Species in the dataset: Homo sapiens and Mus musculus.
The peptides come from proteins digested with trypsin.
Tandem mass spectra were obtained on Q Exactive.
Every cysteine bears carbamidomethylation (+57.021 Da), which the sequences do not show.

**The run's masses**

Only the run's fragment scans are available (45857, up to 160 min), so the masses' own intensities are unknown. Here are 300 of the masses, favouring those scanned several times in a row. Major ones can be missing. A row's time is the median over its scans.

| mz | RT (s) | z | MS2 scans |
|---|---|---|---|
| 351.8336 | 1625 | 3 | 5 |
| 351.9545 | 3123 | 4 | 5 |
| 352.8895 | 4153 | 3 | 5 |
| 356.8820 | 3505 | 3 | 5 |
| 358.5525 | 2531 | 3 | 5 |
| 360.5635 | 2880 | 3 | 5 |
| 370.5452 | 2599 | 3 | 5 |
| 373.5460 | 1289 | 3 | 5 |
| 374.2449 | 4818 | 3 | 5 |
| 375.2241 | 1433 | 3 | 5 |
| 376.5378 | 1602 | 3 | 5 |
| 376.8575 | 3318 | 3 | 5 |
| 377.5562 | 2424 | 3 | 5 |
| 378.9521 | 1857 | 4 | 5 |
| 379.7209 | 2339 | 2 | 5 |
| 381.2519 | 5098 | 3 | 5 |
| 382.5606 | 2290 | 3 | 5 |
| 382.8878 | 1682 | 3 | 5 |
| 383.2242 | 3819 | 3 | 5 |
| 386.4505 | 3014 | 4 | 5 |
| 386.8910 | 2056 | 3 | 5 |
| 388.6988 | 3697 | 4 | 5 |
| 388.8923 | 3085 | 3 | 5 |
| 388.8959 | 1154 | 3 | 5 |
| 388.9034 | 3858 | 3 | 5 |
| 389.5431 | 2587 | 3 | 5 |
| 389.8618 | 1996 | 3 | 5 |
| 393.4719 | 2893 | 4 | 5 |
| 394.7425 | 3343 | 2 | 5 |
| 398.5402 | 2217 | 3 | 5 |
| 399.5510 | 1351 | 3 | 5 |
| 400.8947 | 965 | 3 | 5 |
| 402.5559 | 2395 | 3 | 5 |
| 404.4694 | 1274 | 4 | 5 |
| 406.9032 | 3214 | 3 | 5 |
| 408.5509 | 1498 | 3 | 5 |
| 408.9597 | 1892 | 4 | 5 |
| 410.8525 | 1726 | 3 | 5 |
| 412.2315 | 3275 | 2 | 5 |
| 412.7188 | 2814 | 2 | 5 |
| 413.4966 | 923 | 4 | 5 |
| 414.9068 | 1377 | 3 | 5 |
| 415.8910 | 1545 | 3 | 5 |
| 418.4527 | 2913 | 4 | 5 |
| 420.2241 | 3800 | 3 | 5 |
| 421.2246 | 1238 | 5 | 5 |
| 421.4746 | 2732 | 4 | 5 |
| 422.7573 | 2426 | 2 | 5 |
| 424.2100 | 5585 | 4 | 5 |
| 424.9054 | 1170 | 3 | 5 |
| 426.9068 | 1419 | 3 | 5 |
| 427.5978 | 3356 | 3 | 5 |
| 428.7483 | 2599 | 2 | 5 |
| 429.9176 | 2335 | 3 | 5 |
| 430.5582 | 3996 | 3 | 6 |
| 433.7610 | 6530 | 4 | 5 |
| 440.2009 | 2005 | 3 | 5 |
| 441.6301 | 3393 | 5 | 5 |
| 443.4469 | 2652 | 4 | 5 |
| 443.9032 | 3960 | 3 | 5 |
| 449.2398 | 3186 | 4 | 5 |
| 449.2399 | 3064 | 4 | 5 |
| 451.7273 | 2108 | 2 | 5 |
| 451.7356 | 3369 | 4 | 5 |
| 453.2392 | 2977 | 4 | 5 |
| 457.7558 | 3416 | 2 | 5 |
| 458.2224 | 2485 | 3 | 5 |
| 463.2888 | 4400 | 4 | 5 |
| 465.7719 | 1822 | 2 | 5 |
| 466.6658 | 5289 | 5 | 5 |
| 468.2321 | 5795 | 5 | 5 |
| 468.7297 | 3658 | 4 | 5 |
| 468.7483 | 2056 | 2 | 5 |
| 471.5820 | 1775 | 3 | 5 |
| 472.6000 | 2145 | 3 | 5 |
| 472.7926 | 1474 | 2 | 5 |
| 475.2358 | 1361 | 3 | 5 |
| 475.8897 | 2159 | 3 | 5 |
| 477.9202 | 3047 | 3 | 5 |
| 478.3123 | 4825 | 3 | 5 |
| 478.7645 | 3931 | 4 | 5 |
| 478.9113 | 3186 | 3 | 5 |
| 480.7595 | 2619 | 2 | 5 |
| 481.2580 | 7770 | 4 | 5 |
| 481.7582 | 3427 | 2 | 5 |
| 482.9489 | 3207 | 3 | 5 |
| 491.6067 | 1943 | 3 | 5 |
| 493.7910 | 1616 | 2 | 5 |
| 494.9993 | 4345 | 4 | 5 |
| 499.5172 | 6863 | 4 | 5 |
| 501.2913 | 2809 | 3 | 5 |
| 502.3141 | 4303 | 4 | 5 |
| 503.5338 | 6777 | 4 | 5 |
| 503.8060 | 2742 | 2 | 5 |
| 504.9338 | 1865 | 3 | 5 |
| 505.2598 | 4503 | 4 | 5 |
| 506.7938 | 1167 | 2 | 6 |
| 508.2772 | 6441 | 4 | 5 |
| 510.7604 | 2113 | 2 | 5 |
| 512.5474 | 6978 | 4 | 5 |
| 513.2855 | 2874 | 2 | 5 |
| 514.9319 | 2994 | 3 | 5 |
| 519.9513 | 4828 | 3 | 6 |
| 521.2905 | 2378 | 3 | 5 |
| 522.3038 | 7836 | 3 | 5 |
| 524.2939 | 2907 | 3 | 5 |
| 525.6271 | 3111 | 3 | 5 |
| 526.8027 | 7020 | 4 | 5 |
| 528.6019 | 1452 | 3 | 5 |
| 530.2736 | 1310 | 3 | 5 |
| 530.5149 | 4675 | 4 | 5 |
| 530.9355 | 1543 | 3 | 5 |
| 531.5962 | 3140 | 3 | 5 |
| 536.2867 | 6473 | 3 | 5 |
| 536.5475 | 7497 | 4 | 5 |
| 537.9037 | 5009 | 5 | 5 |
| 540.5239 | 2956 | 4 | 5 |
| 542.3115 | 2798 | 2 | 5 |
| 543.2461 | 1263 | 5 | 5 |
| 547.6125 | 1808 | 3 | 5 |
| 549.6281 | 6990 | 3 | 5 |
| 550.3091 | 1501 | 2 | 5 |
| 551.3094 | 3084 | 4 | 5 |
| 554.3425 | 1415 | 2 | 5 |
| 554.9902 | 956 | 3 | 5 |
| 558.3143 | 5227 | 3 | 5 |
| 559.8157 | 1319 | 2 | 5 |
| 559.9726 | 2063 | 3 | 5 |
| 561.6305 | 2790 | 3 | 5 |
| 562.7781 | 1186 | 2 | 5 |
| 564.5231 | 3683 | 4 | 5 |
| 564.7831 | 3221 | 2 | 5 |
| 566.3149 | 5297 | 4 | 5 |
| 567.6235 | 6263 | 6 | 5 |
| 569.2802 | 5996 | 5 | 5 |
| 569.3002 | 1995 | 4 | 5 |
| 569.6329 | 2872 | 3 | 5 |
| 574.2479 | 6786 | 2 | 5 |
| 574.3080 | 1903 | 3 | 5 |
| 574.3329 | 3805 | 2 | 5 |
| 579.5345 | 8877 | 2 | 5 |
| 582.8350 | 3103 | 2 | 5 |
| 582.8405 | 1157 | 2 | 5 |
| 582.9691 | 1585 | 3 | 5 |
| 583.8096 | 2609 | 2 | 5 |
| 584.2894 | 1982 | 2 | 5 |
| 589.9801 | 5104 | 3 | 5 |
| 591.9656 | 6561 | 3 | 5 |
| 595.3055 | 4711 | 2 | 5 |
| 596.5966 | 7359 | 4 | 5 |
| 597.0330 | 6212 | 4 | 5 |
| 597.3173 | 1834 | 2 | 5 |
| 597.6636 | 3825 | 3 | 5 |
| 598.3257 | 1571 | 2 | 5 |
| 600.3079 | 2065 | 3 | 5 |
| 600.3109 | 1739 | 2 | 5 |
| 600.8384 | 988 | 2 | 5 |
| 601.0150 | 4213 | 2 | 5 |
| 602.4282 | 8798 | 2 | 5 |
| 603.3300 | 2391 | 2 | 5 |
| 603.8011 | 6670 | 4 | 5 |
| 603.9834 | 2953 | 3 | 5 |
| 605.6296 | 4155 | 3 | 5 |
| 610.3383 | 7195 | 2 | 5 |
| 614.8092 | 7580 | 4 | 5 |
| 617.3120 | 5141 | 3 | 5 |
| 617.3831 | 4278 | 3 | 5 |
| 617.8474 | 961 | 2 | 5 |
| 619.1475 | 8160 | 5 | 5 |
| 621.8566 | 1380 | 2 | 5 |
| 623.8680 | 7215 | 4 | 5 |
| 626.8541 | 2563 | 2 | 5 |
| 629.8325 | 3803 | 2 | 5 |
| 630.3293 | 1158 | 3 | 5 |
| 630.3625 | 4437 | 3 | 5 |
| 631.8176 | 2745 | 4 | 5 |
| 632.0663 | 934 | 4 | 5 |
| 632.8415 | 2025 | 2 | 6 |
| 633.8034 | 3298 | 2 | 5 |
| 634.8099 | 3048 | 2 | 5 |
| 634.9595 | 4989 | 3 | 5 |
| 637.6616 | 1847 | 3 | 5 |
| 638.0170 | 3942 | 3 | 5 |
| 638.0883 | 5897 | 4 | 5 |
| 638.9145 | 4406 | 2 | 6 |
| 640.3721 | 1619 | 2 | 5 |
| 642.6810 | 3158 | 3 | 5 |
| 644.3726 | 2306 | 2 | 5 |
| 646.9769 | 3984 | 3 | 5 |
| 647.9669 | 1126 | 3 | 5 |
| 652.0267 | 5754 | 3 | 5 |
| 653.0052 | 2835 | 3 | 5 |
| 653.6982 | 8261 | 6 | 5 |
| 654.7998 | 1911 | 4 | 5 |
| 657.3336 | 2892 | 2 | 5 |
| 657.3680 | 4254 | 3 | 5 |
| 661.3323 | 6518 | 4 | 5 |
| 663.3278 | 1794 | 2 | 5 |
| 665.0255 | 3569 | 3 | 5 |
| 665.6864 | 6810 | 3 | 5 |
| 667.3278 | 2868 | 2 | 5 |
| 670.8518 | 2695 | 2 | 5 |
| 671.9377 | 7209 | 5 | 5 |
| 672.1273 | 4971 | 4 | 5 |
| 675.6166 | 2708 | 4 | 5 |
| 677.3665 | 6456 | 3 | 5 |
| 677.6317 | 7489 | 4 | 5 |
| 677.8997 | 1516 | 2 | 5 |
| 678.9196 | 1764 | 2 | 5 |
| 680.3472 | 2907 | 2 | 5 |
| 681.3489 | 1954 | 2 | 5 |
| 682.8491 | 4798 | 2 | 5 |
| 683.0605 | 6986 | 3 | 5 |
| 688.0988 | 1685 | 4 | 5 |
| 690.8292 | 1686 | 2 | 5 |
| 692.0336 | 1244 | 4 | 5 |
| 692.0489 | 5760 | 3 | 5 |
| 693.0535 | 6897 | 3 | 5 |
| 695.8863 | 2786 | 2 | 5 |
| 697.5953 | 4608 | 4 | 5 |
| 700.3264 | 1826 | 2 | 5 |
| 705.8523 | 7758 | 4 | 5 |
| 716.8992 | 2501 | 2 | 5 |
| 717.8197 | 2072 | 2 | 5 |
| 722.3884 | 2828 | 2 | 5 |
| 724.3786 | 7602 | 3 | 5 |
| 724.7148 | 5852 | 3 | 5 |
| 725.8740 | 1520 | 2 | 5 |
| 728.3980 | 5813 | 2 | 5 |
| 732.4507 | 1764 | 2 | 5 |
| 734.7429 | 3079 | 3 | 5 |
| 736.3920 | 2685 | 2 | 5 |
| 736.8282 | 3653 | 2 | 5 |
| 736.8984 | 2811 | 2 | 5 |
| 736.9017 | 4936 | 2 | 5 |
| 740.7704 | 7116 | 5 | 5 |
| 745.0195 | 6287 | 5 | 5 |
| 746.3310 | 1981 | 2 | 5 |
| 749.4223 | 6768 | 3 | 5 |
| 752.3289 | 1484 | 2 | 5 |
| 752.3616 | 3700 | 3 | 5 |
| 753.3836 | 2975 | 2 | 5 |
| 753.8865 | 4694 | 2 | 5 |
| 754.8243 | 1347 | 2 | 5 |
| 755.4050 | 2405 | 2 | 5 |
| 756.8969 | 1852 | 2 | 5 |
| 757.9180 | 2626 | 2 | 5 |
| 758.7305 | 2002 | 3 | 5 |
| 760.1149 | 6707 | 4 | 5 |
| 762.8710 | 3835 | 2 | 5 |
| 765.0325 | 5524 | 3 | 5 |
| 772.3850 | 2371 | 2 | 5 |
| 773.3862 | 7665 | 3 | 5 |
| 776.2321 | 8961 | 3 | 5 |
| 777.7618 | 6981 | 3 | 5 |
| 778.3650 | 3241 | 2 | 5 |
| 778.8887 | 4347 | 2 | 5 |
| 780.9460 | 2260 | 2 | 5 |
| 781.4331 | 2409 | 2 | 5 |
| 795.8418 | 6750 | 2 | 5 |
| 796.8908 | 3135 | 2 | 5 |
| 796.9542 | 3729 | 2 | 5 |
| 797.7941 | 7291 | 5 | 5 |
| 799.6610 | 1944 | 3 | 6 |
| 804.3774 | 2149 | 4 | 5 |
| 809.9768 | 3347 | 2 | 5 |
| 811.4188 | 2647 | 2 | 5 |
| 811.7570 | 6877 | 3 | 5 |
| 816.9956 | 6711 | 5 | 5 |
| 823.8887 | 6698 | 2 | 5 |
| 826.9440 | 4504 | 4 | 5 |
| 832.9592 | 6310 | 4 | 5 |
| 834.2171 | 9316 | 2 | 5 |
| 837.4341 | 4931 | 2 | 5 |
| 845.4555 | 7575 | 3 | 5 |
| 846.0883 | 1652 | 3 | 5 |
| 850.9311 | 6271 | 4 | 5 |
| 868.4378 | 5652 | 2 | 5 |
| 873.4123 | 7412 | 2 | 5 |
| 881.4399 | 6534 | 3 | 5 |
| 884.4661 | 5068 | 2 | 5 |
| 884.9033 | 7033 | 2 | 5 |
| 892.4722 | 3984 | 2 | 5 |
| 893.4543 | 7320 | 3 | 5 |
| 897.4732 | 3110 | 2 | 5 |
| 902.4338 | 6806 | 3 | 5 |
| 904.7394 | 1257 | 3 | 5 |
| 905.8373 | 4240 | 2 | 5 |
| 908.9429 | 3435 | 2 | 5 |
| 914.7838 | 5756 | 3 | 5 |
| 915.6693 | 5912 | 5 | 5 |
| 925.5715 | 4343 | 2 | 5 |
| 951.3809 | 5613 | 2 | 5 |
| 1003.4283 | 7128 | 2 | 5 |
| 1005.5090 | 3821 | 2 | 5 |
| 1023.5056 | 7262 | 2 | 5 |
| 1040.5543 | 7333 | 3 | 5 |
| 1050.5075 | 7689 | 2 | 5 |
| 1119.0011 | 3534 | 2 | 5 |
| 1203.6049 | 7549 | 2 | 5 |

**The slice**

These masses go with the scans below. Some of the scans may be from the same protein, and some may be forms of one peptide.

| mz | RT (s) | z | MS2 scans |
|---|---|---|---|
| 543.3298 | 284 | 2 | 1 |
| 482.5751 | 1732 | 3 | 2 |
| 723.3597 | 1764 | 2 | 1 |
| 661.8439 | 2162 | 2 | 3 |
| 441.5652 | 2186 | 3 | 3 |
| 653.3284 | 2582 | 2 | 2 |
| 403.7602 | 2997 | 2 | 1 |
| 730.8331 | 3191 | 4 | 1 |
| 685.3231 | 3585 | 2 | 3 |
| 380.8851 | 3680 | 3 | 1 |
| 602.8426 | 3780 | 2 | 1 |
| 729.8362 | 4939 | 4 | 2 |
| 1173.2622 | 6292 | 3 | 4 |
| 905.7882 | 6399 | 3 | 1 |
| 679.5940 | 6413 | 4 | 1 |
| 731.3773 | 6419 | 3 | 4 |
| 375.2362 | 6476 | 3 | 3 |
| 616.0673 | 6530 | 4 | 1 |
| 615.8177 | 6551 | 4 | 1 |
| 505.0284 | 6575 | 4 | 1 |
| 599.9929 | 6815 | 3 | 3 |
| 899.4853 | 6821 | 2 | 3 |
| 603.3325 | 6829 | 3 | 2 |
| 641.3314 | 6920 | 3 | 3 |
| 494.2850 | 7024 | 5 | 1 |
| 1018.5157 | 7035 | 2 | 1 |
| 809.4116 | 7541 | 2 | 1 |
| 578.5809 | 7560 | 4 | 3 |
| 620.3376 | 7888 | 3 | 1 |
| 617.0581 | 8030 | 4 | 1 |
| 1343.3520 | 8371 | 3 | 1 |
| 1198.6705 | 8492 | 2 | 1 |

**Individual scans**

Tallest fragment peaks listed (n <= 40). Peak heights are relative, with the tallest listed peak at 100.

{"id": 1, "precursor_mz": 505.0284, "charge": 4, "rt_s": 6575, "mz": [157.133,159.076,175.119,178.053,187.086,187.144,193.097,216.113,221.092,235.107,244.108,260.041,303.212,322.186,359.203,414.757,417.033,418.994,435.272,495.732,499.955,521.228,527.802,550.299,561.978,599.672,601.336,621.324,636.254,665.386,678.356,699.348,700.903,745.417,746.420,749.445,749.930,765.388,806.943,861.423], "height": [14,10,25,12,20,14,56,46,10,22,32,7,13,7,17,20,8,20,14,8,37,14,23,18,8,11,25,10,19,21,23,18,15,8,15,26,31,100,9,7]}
Best hit: GYLADPAKFPEARLELAR
Reliability: 99%
Next best: none found
Protein: Large ribosomal subunit protein uL15m (MRPL15, Q9P015)
Fragment assignments: y1 = 175.12, a2 = 193.10, b2 = 221.09, y7++ = 414.76, y13+++ = 499.96, y9++ = 527.80, y15+++ = 561.98, y16+++ = 599.67, y10++ = 601.34, y11++ = 665.39, y12++ = 700.90, y14++ = 806.94
Another precursor seems to contribute: GWSQDLFR, charge 2, m/z 504.75; its peaks: b2 = 244.11, y2 = 322.19, y3 = 435.27, y4 = 550.30, y5 = 678.36, y6 = 765.39

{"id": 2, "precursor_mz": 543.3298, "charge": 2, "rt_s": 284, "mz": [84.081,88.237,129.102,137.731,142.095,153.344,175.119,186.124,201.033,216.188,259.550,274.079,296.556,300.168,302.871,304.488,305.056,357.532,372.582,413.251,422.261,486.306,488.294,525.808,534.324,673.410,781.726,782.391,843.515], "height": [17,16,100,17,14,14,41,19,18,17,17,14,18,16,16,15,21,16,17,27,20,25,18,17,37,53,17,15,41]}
Best hit: GGKGLGKGGAKR
Reliability: 99%
Next best: none found
Protein: Histone H4 (H4C1, P62805)
Fragment assignments: imm K-NH3 = 84.08, y1 = 175.12, b4 = 300.17, b5 = 413.25, y9++ = 422.26, y10++ = 486.31, y5 = 488.29, parent-H2O++ = 534.32, y7 = 673.41, y9 = 843.52

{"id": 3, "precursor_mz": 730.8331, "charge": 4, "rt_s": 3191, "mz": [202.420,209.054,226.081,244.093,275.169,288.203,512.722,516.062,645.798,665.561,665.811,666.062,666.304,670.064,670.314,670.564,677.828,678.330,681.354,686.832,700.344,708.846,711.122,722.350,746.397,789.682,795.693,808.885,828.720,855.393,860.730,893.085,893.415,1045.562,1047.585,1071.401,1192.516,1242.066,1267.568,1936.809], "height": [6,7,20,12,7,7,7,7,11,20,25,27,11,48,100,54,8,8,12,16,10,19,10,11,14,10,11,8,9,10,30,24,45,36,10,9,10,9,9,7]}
Best hit: ENPPVEDSSDEDDKRNQGNLYDKAGK
Reliability: 90%
Next best: none found
Protein: Dolichyl-diphosphooligosaccharide--protein glycosyltransferase subunit STT3B (STT3B, Q8TCJ2)
Fragment assignments: b2-H2O = 226.08, b2 = 244.09, y3 = 275.17, y23++++ = 645.80, b6 = 666.30, y24++++ = 670.06, y24++++ M+1 = 670.31, y24++++ M+2 = 670.56, y6 = 681.35, y13++ = 746.40, y23+++ = 860.73, y24+++ = 893.09, y24+++ M+1 = 893.42, y21++ = 1192.52, y22++ = 1242.07

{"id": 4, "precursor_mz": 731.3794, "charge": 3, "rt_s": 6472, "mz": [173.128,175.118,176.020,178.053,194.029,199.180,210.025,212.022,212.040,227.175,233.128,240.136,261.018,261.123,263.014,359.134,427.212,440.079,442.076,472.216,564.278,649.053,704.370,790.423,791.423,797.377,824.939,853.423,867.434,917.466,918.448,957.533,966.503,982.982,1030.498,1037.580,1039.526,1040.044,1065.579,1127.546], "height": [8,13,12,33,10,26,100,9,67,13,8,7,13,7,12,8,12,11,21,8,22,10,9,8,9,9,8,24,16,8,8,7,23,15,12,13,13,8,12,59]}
Best hit: RMLPPEELVPYYTDAKNR
Reliability: 90%
Next best: none found
Protein: Large ribosomal subunit protein uL15m (MRPL15, Q9P015)
Fragment assignments: y1 = 175.12, b7++ = 427.21, y9++ = 564.28, y6 = 704.37, b7 = 853.42, y7 = 867.43, b8 = 966.50, y8 = 1030.50, a9 = 1037.58, b9 = 1065.58, y9 = 1127.55

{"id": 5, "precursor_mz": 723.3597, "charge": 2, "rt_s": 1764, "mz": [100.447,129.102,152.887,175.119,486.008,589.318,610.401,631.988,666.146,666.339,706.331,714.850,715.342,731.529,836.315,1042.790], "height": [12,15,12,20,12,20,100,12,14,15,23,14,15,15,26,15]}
Best hit: NPENHEDPPLKR
Reliability: 90%
Next best: none found
Protein: tRNA (guanine(37)-N(1))-methyltransferase (TRMT5, Q32P41)
Fragment assignments: y1 = 175.12, y5 = 610.40, y11++ = 666.34, parent-NH3++ = 714.85, b7 = 836.32

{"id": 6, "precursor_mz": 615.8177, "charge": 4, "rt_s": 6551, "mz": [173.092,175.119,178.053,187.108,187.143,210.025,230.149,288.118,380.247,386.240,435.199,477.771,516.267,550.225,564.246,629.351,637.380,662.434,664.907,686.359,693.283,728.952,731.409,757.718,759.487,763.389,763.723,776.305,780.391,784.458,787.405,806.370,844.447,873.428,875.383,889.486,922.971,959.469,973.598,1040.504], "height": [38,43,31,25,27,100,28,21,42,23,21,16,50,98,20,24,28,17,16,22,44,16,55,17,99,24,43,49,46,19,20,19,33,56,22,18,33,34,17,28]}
Best hit: TADVTKVWGMGLNKDSQLGFHR
Reliability: 99%
Next best: none found
Protein: RCC1-like G exchanging factor-like protein (RCC1L, Q96I51)
Fragment assignments: b2 = 173.09, y1 = 175.12, b3 = 288.12, y4 = 516.27, y5 = 629.35, y12++ = 686.36, y20+++ = 763.39, y20+++ M+1 = 763.72, y14++ = 780.39, y7 = 844.45, y15++ = 873.43, y16++ = 922.97, y8 = 959.47

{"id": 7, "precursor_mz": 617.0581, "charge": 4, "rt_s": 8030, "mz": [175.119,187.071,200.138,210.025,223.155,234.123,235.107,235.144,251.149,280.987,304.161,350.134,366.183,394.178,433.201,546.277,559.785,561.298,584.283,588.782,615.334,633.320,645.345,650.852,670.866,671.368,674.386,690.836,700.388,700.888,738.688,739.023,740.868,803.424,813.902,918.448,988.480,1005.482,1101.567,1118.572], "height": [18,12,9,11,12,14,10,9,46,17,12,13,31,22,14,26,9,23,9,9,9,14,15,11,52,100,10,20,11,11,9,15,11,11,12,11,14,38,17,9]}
Best hit: GKPEELSMSKCVLSNNSISEVR via the M+1 peak
Reliability: 60%
Next best: none found
Protein: Protein FAM135B (Fam135b, Q9DAI6, Mus musculus), if the peptide is right
Fragment assignments: y1 = 175.12, y10++ = 559.79, y8 = 918.45, y9-NH3 = 988.48, y9 = 1005.48, y10-NH3 = 1101.57, y10 = 1118.57

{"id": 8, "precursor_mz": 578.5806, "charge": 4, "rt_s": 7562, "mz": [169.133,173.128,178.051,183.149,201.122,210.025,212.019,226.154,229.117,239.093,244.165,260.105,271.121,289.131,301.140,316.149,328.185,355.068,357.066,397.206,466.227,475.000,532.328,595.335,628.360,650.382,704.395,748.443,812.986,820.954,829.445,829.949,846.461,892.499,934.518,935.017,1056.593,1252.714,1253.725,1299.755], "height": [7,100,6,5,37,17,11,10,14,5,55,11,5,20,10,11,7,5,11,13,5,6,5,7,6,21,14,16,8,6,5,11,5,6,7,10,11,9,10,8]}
Best hit: SLDIVCKPVPFFLRGQPIPK
Reliability: 90%
Next best: none found
Protein: Large ribosomal subunit protein uL15m (MRPL15, Q9P015)
Fragment assignments: a2 = 173.13, b2 = 201.12, y2-H2O = 226.15, LD internal = 229.12, y2 = 244.17, VC internal = 260.11, CK internal = 289.13, b3 = 316.15, DIV internal = 328.19, y15+++ = 595.34, y16+++ = 628.36, y11++ = 650.38, y18+++ = 704.40, y13++ = 748.44, y15++ = 892.50, y11 = 1299.76

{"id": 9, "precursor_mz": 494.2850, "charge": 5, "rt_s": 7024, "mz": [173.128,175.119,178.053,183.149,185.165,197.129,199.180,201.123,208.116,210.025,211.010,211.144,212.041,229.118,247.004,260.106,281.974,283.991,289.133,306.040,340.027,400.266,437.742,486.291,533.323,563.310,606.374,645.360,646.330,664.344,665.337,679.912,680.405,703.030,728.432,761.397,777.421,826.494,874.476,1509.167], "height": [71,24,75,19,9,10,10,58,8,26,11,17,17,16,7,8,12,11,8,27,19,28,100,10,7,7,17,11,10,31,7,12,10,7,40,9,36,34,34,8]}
Against scan 8, the neutral mass is about 156.10 Da heavier. Recurring here: scan 8's b2. Moved by the same mass, divided by the ion's charge: that scan's y2 to 400.27 (y3 here), y11++ to 728.43 (y12++ here), y13++ to 826.49 (y14++ here), y16+++ to 680.41 (y17+++ here).
Best hit: SLDIVCKPVPFFLRGQPIPKR
Reliability: 90%
Next best: none found
Protein: Large ribosomal subunit protein uL15m (MRPL15, Q9P015)
Fragment assignments: a2 = 173.13, y1 = 175.12, b2 = 201.12, y3 = 400.27, y10++ = 606.37, y11++ = 679.91, y17+++ = 680.41, y12++ = 728.43, y14++ = 826.49

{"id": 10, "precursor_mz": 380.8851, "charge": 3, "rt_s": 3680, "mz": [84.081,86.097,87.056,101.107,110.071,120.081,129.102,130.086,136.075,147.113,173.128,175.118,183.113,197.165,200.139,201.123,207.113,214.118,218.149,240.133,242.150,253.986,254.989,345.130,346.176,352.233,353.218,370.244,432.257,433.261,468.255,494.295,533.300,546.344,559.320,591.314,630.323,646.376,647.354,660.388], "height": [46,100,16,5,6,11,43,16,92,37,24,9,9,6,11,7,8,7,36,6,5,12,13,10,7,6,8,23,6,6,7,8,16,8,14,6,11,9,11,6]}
Best hit: KQLYNIYAK
Reliability: 99%
Next best: none found
Protein: ATP-dependent Clp protease proteolytic subunit, mitochondrial (CLPP, Q16740)
Fragment assignments: imm K-NH3 = 84.08, imm L/I = 86.10, imm N = 87.06, a1 = 101.11, b2-H2O++ = 120.08, y1-H2O = 129.10, y1-NH3 = 130.09, imm Y = 136.08, y1 = 147.11, y2-H2O = 200.14, y2-NH3 = 201.12, y2 = 218.15, b2-NH3 = 240.13, QL internal = 242.15, b3-H2O = 352.23, b3-NH3 = 353.22, b3 = 370.24, y4 = 494.30, b4 = 533.30, y5-NH3 = 591.31, b5-NH3 = 630.32, b5 = 647.35

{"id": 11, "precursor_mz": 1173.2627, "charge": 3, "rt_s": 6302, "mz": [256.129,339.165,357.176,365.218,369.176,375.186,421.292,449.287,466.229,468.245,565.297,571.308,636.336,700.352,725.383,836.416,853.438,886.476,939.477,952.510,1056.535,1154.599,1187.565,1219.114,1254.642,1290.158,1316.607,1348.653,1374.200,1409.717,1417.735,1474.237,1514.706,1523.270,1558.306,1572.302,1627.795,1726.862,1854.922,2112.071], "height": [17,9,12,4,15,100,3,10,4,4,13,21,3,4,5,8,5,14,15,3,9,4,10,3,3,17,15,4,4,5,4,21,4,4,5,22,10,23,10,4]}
Best hit: VLVHPPQDGEDEPTLVQKEPVEAAPAAEPVPAST
Reliability: 99%
Next best: none found
Protein: ATP-dependent Clp protease proteolytic subunit, mitochondrial (CLPP, Q16740)
Fragment assignments: PAS internal = 256.13, y4-H2O = 357.18, PVPA internal = 365.22, EAAP internal = 369.18, y4 = 375.19, a4 = 421.29, b4 = 449.29, PAAEP internal = 466.23, PVEAA internal = 468.25, PVEAAP internal = 565.30, y6 = 571.31, y7 = 700.35, b8 = 886.48, y10 = 939.48, b19++ = 1056.54, b21++ = 1154.60, b11 = 1187.57, b22++ = 1219.11, b23++ = 1254.64, b24++ = 1290.16, b12 = 1316.61, b26++ = 1374.20, b27++ = 1409.72, b28++ = 1474.24, b14 = 1514.71, b30++ = 1572.30, b15 = 1627.80, b16 = 1726.86, b17 = 1854.92, b19 = 2112.07

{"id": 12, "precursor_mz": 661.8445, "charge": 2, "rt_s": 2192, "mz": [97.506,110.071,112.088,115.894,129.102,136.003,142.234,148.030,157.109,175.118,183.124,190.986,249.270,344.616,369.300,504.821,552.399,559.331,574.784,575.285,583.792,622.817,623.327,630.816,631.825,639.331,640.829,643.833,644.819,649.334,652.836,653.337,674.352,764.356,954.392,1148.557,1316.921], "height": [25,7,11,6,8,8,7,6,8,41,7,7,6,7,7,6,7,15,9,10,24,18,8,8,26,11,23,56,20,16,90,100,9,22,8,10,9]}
Best hit: YLRTDDRVER
Reliability: 90%
Next best: none found
Protein: Microsomal glutathione S-transferase 1 (MGST1, P10620)
Fragment assignments: imm R-NH3 = 112.09, y1-H2O = 157.11, y1 = 175.12, y4 = 559.33, b9++ = 574.78, b9++ M+1 = 575.29, b5 = 649.33, parent-H2O++ = 652.84, parent-NH3++ = 653.34, y5 = 674.35, b6 = 764.36, b9 = 1148.56

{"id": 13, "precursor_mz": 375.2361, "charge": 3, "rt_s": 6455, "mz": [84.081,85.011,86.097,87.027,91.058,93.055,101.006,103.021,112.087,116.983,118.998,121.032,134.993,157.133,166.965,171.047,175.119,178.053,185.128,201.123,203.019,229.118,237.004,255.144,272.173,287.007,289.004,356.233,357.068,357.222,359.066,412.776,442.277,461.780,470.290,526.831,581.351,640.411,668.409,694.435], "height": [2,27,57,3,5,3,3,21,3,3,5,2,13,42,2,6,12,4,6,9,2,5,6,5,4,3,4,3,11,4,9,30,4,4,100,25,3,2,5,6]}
Best hit: ALDLLRGLPR
Reliability: 99%
Next best: none found
Protein: Large ribosomal subunit protein uL15m (MRPL15, Q9P015)
Fragment assignments: imm L/I = 86.10, imm R-NH3 = 112.09, a2 = 157.13, y1 = 175.12, b2 = 185.13, LD-CO internal = 201.12, LD internal = 229.12, y2-NH3 = 255.14, y2 = 272.17, y6++ = 356.23, y7++ = 412.78, y4 = 442.28, y8-NH3++ = 461.78, y8++ = 470.29, y9++ = 526.83, y5-NH3 = 581.35, y6-NH3 = 694.44

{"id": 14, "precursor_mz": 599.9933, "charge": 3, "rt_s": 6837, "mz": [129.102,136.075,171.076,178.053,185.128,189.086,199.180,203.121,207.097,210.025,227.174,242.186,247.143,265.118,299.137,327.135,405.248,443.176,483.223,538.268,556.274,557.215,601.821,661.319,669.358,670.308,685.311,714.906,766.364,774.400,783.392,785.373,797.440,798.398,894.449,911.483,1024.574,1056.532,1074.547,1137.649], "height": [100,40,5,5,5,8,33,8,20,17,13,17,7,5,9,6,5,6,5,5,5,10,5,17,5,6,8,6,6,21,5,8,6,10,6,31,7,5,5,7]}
Best hit: ILKPTDENLLKYYTS
Reliability: 99%
Next best: none found
Protein: Large ribosomal subunit protein uL15m (MRPL15, Q9P015)
Fragment assignments: imm Y = 136.08, y2-H2O = 189.09, a2 = 199.18, y2 = 207.10, b2 = 227.17, LK internal = 242.19, YT internal = 265.12, YY-CO internal = 299.14, YY internal = 327.14, LKY internal = 405.25, PTDE internal = 443.18, KYYT internal = 556.27, y5 = 661.32, PTDENL internal = 670.31, b12++ = 714.91, y6 = 774.40, b7 = 797.44, b8-NH3 = 894.45, b8 = 911.48, b9 = 1024.57, b10 = 1137.65

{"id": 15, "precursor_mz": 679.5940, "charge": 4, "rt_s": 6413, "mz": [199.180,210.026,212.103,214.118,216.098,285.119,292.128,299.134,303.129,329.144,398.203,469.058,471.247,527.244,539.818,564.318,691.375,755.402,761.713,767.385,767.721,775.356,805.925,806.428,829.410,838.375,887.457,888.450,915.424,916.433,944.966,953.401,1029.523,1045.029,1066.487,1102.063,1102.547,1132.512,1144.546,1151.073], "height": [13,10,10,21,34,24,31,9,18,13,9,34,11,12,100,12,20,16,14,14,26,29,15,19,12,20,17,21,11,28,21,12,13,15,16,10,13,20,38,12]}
Best hit: SQSLPNSLDYTQTSDPGRHVMLLR
Reliability: 90%
Next best: none found
Protein: Regulator of microtubule dynamics protein 3 (RMDN3, Q96TC7)
Fragment assignments: b2 = 216.10, b3-H2O = 285.12, PNS internal = 299.13, b3 = 303.13, b4-H2O = 398.20, PNSLD internal = 527.24, y9++ = 539.82, y12++ = 691.38, y13++ = 755.40, y20+++ = 767.39, y20+++ M+1 = 767.72, y14++ = 805.93, y14++ M+1 = 806.43, y15++ = 887.46, y16++ = 944.97, y18++ = 1045.03

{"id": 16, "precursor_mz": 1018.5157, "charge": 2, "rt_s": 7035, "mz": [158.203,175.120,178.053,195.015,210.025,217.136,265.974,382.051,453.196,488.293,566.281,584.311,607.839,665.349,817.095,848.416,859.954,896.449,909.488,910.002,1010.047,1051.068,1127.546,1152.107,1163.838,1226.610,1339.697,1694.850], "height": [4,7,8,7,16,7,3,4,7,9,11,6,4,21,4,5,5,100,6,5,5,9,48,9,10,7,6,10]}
Against scan 4, the neutral mass is about 156.10 Da lighter. The peaks in common include scan 4's y1 and y9. Moved by the same mass: that scan's b9 to 909.49 (b8 here).
Best hit: MLPPEELVPYYTDAKNR
Reliability: 90%
Next best: none found
Protein: Large ribosomal subunit protein uL15m (MRPL15, Q9P015)
Fragment assignments: y1 = 175.12, a2 = 217.14, PPEE internal = 453.20, y4 = 488.29, PPEEL internal = 566.28, PPEELV internal = 665.35, y15++ = 896.45, b8 = 909.49, y9 = 1127.55, y10 = 1226.61, y11 = 1339.70, y14 = 1694.85

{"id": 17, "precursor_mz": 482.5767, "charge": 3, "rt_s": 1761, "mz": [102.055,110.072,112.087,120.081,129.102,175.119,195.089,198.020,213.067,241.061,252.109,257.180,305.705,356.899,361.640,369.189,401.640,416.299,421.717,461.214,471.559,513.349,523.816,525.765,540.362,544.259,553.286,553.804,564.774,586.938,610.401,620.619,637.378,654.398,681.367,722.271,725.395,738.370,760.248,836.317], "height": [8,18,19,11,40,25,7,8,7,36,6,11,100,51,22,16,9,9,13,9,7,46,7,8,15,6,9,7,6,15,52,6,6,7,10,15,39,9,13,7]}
The same neutral mass as scan 5, in a different charge state and at about the same time. The peaks in common include scan 5's b7, y1 and y5.
Best hit: NPENHEDPPLKR
Reliability: 90%
Next best: none found
Protein: tRNA (guanine(37)-N(1))-methyltransferase (TRMT5, Q32P41)
Fragment assignments: imm E = 102.06, imm H = 110.07, imm R-NH3 = 112.09, y1 = 175.12, y4++ = 257.18, y5++ = 305.71, y3 = 416.30, y4 = 513.35, y9++ = 553.29, y5 = 610.40, PENHED internal = 722.27, b7 = 836.32

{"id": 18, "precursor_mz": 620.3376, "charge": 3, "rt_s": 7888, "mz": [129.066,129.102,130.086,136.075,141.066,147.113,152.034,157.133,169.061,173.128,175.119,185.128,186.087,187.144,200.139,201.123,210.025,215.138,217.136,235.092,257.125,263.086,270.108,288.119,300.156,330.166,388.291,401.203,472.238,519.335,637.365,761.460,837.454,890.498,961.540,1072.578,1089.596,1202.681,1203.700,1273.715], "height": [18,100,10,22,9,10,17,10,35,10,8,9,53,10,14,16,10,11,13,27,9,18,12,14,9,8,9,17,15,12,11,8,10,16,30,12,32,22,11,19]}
Best hit: GQATDIAIQAEEIMKLK
Reliability: 99%
Next best: none found
Protein: ATP-dependent Clp protease proteolytic subunit, mitochondrial (CLPP, Q16740)
Fragment assignments: y1-H2O = 129.10, y1-NH3 = 130.09, y1 = 147.11, IA-CO internal = 157.13, b2-NH3 = 169.06, IA internal = 185.13, b2 = 186.09, b3 = 257.13, ATD-H2O internal = 270.11, ATD internal = 288.12, DIA internal = 300.16, TDI internal = 330.17, y3 = 388.29, ATDI internal = 401.20, y4 = 519.34, y11++ = 637.37, y6 = 761.46, y15++ = 837.45, y7 = 890.50, y8 = 961.54, y9-NH3 = 1072.58, y9 = 1089.60, y10 = 1202.68, y11 = 1273.72

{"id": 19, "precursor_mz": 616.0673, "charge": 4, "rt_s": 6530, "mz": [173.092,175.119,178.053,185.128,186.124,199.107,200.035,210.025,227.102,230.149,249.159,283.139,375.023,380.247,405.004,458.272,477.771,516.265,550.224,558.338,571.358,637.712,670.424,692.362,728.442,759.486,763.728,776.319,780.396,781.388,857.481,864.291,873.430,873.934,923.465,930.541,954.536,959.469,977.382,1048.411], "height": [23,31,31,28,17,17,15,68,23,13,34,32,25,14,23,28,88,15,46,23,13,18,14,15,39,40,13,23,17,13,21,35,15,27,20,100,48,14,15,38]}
Best hit: TADVTKVWGMGLNKDSQLGFHR via the M+1 peak
Reliability: 90%
Next best: none found
Protein: RCC1-like G exchanging factor-like protein (RCC1L, Q96I51)
Fragment assignments: b2 = 173.09, y1 = 175.12, y4 = 516.27, y14++ = 780.40, y15++ = 873.43, y15++ M+1 = 873.93, y8 = 959.47

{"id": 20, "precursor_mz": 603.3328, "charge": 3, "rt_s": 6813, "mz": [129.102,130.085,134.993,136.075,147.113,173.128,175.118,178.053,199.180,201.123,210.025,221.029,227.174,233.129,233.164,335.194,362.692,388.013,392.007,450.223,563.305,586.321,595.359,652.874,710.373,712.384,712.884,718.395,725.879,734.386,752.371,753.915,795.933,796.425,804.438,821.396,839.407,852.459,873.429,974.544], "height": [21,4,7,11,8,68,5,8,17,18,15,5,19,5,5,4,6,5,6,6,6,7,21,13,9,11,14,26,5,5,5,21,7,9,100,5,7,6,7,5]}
Best hit: TVTAMDVVYALKRQGR
Reliability: 90%
Next best: none found
Protein: Histone H4 (H4C1, P62805)
Fragment assignments: imm Y = 136.08, a2 = 173.13, y1 = 175.12, b2 = 201.12, y10++ = 595.36, y11++ = 652.87, y12++ = 718.40, y13++ = 753.92, y14++ = 804.44, y8-NH3 = 974.54

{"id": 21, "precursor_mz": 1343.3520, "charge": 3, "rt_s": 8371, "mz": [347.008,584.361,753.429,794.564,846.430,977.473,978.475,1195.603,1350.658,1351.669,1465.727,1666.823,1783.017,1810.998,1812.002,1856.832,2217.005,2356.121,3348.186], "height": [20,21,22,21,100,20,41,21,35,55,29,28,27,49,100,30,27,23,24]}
Best hit: VAVLQALASTVNRDTTAVPYVFQDDPYLMPASSLESR via the M+3 peak
Reliability: 50%
Next best: VAVLQALASTVNRDTTAVPYVFQ(deam)DDPYLMPASSLESR via the M+2 peak (5%)
Protein: Small ribosomal subunit protein mS39 (PTCD3, Q96EY7), if the peptide is right
Fragment assignments, taking the likeliest candidate: y8 = 846.43, y9 = 977.47, y9 M+1 = 978.48, y12 = 1350.66, y12 M+1 = 1351.67, b18 = 1811.00, b18 M+1 = 1812.00

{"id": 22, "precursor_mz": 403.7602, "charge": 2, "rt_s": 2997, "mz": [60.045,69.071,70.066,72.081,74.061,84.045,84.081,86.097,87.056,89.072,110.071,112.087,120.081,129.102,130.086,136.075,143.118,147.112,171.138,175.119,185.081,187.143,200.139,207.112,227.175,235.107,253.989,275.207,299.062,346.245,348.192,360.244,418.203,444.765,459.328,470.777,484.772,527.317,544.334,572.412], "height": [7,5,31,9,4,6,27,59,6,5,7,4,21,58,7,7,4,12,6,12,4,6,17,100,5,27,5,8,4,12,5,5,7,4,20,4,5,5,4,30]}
Best hit: SFLLAKK
Reliability: 99%
Next best: none found
Protein: Small ribosomal subunit protein mS39 (PTCD3, Q96EY7)
Fragment assignments: a1 = 60.05, imm K-NH3 = 84.08, imm L/I = 86.10, imm F = 120.08, y1-H2O = 129.10, y1-NH3 = 130.09, y1 = 147.11, AK internal = 200.14, a2 = 207.11, LL internal = 227.18, b2 = 235.11, y2 = 275.21, y3 = 346.25, b3 = 348.19, y6++ = 360.24, y4 = 459.33, y5 = 572.41

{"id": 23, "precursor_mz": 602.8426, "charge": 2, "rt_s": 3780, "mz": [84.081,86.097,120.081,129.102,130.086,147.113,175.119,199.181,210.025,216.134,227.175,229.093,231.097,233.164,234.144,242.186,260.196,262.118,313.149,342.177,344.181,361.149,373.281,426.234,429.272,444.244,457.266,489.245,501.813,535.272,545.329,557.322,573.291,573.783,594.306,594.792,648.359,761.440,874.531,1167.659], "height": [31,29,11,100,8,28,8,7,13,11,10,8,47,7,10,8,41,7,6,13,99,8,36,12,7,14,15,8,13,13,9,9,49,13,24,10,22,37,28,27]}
Best hit: DSKLILTEASK
Reliability: 99%
Next best: none found
Protein: DnaJ homolog subfamily C member 11 (DNAJC11, Q9NVH1)
Fragment assignments: imm K-NH3 = 84.08, imm L/I = 86.10, y1-H2O = 129.10, y1-NH3 = 130.09, y1 = 147.11, y2-H2O = 216.13, y2 = 234.14, b3-H2O = 313.15, LTE internal = 344.18, b4-H2O = 426.23, b4 = 444.24, ILTE internal = 457.27, y9++ = 501.81, y5 = 535.27, y10++ = 545.33, y6 = 648.36, y7 = 761.44, y8 = 874.53

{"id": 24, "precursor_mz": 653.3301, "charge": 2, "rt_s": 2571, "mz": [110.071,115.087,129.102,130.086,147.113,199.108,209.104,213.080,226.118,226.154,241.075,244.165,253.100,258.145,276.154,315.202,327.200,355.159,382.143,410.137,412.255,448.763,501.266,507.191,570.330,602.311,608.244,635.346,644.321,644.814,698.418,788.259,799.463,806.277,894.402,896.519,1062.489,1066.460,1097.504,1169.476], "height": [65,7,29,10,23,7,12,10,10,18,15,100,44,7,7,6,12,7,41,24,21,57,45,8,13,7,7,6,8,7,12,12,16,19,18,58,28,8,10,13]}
Best hit: HLCHQAFPAPK
Reliability: 90%
Next best: none found
Protein: Atlastin-1 (Atl1, Q8BH66, Mus musculus)
Fragment assignments: imm H = 110.07, y1-H2O = 129.10, y1-NH3 = 130.09, y1 = 147.11, y2-H2O = 226.15, y2 = 244.17, y3 = 315.20, y4 = 412.26, parent-H2O++ = 644.32, parent-NH3++ = 644.81, b7 = 894.40, b9 = 1062.49

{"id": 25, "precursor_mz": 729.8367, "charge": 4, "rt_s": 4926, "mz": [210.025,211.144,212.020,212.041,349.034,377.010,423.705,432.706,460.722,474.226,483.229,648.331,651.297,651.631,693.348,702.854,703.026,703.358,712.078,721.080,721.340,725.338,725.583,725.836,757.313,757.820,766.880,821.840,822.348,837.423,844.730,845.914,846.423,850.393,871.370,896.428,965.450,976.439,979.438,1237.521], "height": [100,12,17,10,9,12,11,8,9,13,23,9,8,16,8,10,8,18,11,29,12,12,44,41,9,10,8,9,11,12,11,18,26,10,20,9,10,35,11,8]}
Best hit: EGAQANRHTPLVEFEEEESDKRESE
Reliability: 90%
Next best: none found
Protein: Methylcrotonoyl-CoA carboxylase subunit alpha, mitochondrial (MCCC1, Q96RQ3)
Fragment assignments: b8-H2O++ = 423.71, b8++ = 432.71, b9-H2O++ = 474.23, b9++ = 483.23, y5 = 648.33, y16+++ = 651.30, y16+++ M+1 = 651.63, b13-H2O++ = 693.35, parent-H2O++++ = 725.34, parent-NH3++++ = 725.58, parent-NH3++++ M+1 = 725.84, y12++ = 757.31, y12++ M+1 = 757.82, b14-H2O++ = 766.88, y13++ = 821.84, y13++ M+1 = 822.35, y7 = 850.39, y14++ = 871.37, b16-NH3++ = 896.43, b9 = 965.45, y16++ = 976.44, y8 = 979.44, y10 = 1237.52

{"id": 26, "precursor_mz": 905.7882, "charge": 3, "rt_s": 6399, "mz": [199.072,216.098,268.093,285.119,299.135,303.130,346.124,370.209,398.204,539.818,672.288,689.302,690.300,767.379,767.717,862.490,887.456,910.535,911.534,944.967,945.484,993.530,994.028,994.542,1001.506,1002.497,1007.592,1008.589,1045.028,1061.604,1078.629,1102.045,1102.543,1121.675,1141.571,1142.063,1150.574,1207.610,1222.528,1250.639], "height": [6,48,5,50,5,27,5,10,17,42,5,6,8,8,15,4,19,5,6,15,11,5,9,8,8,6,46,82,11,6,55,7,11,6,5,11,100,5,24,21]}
The same neutral mass as scan 15, in a different charge state and at about the same time. The peaks in common include that scan's b2, b3, y9++, y15++, y16++ and y18++.
Best hit: SQSLPNSLDYTQTSDPGRHVMLLR
Reliability: 90%
Next best: none found
Protein: Regulator of microtubule dynamics protein 3 (RMDN3, Q96TC7)
Fragment assignments: b2-NH3 = 199.07, b2 = 216.10, b3-H2O = 285.12, PNS internal = 299.14, b3 = 303.13, b4-H2O = 398.20, y9++ = 539.82, y15++ = 887.46, y16++ = 944.97, y17++ = 1001.51, y18++ = 1045.03, y9-NH3 = 1061.60, y9 = 1078.63, y19++ = 1102.05, y19++ M+1 = 1102.54, y20-H2O++ = 1141.57, y20-NH3++ = 1142.06, y20++ = 1150.57, y22++ = 1250.64

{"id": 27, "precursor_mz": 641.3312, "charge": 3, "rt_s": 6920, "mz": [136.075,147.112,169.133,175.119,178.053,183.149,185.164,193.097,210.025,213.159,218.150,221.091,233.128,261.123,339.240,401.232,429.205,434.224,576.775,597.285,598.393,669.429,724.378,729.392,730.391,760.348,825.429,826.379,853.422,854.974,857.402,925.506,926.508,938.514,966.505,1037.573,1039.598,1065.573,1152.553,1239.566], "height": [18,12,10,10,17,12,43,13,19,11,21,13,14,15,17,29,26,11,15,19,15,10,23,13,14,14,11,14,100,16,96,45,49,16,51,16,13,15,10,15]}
Relative to scan 4, the neutral mass is about 270.14 Da lighter. Recurring here: scan 4's b7, b8 and b9. Shifted by that mass, divided by the ion's charge: that scan's y6 to 434.22 (y4 here), y7 to 597.29 (y5 here), y8 to 760.35 (y6 here), y9 to 857.40 (y7 here), y9++ to 429.21 (y7++ here).
Best hit: RMLPPEELVPYYTDAK
Reliability: 99%
Next best: none found
Protein: Large ribosomal subunit protein uL15m (MRPL15, Q9P015)
Fragment assignments: imm Y = 136.08, y1 = 147.11, LV-CO internal = 185.16, LV internal = 213.16, y2 = 218.15, PY-CO internal = 233.13, PY internal = 261.12, b3 = 401.23, y7++ = 429.21, y4 = 434.22, y5 = 597.29, b6 = 724.38, y6 = 760.35, a7 = 825.43, b7 = 853.42, y7 = 857.40, a8 = 938.51, b8 = 966.51, a9 = 1037.57, b9 = 1065.57

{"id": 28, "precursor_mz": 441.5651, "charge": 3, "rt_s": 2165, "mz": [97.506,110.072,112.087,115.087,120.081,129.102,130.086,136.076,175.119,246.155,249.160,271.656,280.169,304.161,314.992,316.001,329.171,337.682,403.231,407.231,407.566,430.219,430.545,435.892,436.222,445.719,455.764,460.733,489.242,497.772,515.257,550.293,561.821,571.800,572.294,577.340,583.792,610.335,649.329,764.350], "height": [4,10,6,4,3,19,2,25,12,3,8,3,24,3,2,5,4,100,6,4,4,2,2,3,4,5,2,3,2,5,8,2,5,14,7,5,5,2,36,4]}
Same neutral mass as scan 12, in a different charge state and at about the same time. Recurring here: that scan's b5, b6 and y1.
Best hit: YLRTDDRVER
Reliability: 99%
Next best: none found
Protein: Microsomal glutathione S-transferase 1 (MGST1, P10620)
Fragment assignments: imm R-NH3 = 112.09, imm Y = 136.08, y1 = 175.12, a2 = 249.16, y4-NH3++ = 271.66, y4++ = 280.17, y2 = 304.16, y5-NH3++ = 329.17, y5++ = 337.68, y3 = 403.23, parent-NH3+++ = 435.89, parent-NH3+++ M+1 = 436.22, y7++ = 445.72, b7++ = 460.73, y8-NH3++ = 515.26, y9-NH3++ = 571.80, b5 = 649.33, b6 = 764.35

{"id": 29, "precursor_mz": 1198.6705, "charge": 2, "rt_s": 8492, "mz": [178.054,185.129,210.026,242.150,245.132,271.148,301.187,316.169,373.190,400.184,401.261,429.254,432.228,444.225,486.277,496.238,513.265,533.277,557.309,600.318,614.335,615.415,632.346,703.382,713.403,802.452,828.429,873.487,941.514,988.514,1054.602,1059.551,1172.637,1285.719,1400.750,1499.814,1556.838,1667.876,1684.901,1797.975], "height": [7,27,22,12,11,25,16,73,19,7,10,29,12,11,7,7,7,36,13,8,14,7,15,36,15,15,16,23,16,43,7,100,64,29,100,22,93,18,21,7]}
Best hit: not identified

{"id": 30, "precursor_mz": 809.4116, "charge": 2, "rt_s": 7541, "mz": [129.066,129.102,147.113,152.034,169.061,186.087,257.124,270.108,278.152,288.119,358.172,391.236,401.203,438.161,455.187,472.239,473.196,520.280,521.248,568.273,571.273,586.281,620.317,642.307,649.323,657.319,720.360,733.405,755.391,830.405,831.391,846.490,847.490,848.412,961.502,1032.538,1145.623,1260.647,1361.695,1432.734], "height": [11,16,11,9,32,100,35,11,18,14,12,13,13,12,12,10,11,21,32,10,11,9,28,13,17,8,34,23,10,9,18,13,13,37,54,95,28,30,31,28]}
Against scan 18, the neutral mass is about 241.18 Da lighter. The peaks in common include scan 18's b2, b3 and y1. Moved by the same mass: that scan's y4 to 278.15 (y2 here), y6 to 520.28 (y4 here), y7 to 649.32 (y5 here), y8 to 720.36 (y6 here), y9 to 848.41 (y7 here).
Best hit: GQATDIAIQAEEIMK
Reliability: 99%
Next best: none found
Protein: ATP-dependent Clp protease proteolytic subunit, mitochondrial (CLPP, Q16740)
Fragment assignments: y1-H2O = 129.10, y1 = 147.11, b2-NH3 = 169.06, b2 = 186.09, b3 = 257.12, ATD-H2O internal = 270.11, y2 = 278.15, ATD internal = 288.12, b4 = 358.17, y3 = 391.24, ATDI internal = 401.20, b5-H2O = 455.19, b5 = 473.20, y4 = 520.28, b6-H2O = 568.27, b6 = 586.28, y5 = 649.32, b7 = 657.32, y6 = 720.36, y7-H2O = 830.41, y7-NH3 = 831.39, y7 = 848.41, y8 = 961.50, y9 = 1032.54, y10 = 1145.62, y11 = 1260.65, y12 = 1361.70, y13 = 1432.73

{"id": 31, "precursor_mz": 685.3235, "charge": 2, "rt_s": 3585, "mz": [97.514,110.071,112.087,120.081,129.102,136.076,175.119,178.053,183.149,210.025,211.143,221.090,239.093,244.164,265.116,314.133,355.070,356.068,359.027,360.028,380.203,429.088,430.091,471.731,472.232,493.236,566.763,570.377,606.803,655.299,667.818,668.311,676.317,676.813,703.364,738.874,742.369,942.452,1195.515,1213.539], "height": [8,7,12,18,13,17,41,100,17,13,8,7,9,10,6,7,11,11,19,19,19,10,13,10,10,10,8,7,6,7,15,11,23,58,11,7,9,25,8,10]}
Best hit: YGFNEGHSFRR
Reliability: 90%
Next best: none found
Protein: Large ribosomal subunit protein uL15m (MRPL15, Q9P015)
Fragment assignments: imm H = 110.07, imm R-NH3 = 112.09, imm F = 120.08, imm Y = 136.08, y1 = 175.12, b2 = 221.09, y6++ = 380.20, y8-NH3++ = 493.24, y9-NH3++ = 566.76, parent-H2O++ = 676.32, parent-NH3++ = 676.81, y6-NH3 = 742.37, b10 = 1195.52

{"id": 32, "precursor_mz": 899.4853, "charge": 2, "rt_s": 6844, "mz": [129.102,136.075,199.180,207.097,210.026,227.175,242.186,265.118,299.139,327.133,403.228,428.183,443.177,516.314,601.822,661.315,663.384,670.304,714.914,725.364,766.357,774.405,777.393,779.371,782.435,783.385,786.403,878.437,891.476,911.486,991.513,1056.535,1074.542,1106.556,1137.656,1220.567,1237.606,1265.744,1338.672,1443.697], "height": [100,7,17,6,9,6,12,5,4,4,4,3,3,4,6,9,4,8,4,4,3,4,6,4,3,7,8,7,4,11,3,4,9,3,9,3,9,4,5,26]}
Same neutral mass as scan 14, in a different charge state and at about the same time. Recurring here: that scan's b2, b8, b10, b12++, y2, y5 and y6.
Best hit: ILKPTDENLLKYYTS
Reliability: 99%
Next best: none found
Protein: Large ribosomal subunit protein uL15m (MRPL15, Q9P015)
Fragment assignments: imm Y = 136.08, a2 = 199.18, y2 = 207.10, b2 = 227.18, YYT internal = 428.18, PTDE internal = 443.18, y5 = 661.32, PTDENL internal = 670.30, b12++ = 714.91, y6 = 774.41, y13-H2O++ = 777.39, y13++ = 786.40, b8 = 911.49, b10 = 1137.66, b11 = 1265.74, y12 = 1443.70

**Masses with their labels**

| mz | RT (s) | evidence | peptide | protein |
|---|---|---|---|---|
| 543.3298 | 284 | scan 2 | GGKGLGKGGAKR | H4C1 |
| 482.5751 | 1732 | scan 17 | NPENHEDPPLKR | TRMT5 |
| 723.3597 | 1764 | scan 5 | NPENHEDPPLKR | TRMT5 |
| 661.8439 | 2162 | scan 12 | YLRTDDRVER | MGST1 |
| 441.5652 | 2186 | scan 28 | YLRTDDRVER | MGST1 |
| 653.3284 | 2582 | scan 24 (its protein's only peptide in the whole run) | HLCHQAFPAPK | Atl1 (rests on one peptide) |
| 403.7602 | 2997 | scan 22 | SFLLAKK | PTCD3 |
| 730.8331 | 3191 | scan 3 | ENPPVEDSSDEDDKRNQGNLYDKAGK | STT3B |
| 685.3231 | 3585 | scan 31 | YGFNEGHSFRR | MRPL15 |
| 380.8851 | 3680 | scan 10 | KQLYNIYAK | CLPP |
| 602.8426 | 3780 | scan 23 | DSKLILTEASK | DNAJC11 |
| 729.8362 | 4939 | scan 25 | EGAQANRHTPLVEFEEEESDKRESE | MCCC1 |
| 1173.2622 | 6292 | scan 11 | VLVHPPQDGEDEPTLVQKEPVEAAPAAEPVPAST | CLPP |
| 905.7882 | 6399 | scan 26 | SQSLPNSLDYTQTSDPGRHVMLLR | RMDN3 |
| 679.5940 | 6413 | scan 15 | SQSLPNSLDYTQTSDPGRHVMLLR | RMDN3 |
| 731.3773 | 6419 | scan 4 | RMLPPEELVPYYTDAKNR | MRPL15 |
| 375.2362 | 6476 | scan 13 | ALDLLRGLPR | MRPL15 |
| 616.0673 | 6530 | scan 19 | TADVTKVWGMGLNKDSQLGFHR via the M+1 peak | RCC1L |
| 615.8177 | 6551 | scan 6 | TADVTKVWGMGLNKDSQLGFHR | RCC1L |
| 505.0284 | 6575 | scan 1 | GYLADPAKFPEARLELAR | MRPL15 |
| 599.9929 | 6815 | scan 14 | ILKPTDENLLKYYTS | MRPL15 |
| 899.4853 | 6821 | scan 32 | ILKPTDENLLKYYTS | MRPL15 |
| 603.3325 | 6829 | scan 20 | TVTAMDVVYALKRQGR | H4C1 |
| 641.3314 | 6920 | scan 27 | RMLPPEELVPYYTDAK | MRPL15 |
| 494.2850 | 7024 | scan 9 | SLDIVCKPVPFFLRGQPIPKR | MRPL15 |
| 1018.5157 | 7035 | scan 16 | MLPPEELVPYYTDAKNR | MRPL15 |
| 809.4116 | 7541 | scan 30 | GQATDIAIQAEEIMK | CLPP |
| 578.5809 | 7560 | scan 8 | SLDIVCKPVPFFLRGQPIPK | MRPL15 |
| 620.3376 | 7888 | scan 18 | GQATDIAIQAEEIMKLK | CLPP |
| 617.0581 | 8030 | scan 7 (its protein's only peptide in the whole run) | GKPEELSMSKCVLSNNSISEVR via the M+1 peak (uncertain) | Fam135b, if the peptide is right (rests on one peptide) |
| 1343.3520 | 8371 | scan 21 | VAVLQALASTVNRDTTAVPYVFQDDPYLMPASSLESR via the M+3 peak (uncertain) | PTCD3, if the peptide is right |
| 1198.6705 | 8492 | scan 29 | not assigned | - |

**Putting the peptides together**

- Scans 1, 4, 8, 9, 13, 14, 16, 27, 31 and 32: 9 peptides of Large ribosomal subunit protein uL15m (MRPL15, Q9P015). These scans cover residues 12-21, 81-91, 183-238 and 282-296 of its 296 residues.
- Scans 2 and 20: 2 peptides of Histone H4 (H4C1, P62805). These scans cover residues 7-18 and 81-96 of its 103 residues.
- Scans 10, 11, 18 and 30: 4 peptides of ATP-dependent Clp protease proteolytic subunit, mitochondrial (CLPP, Q16740). These scans cover residues 186-211 and 244-277 of its 277 residues.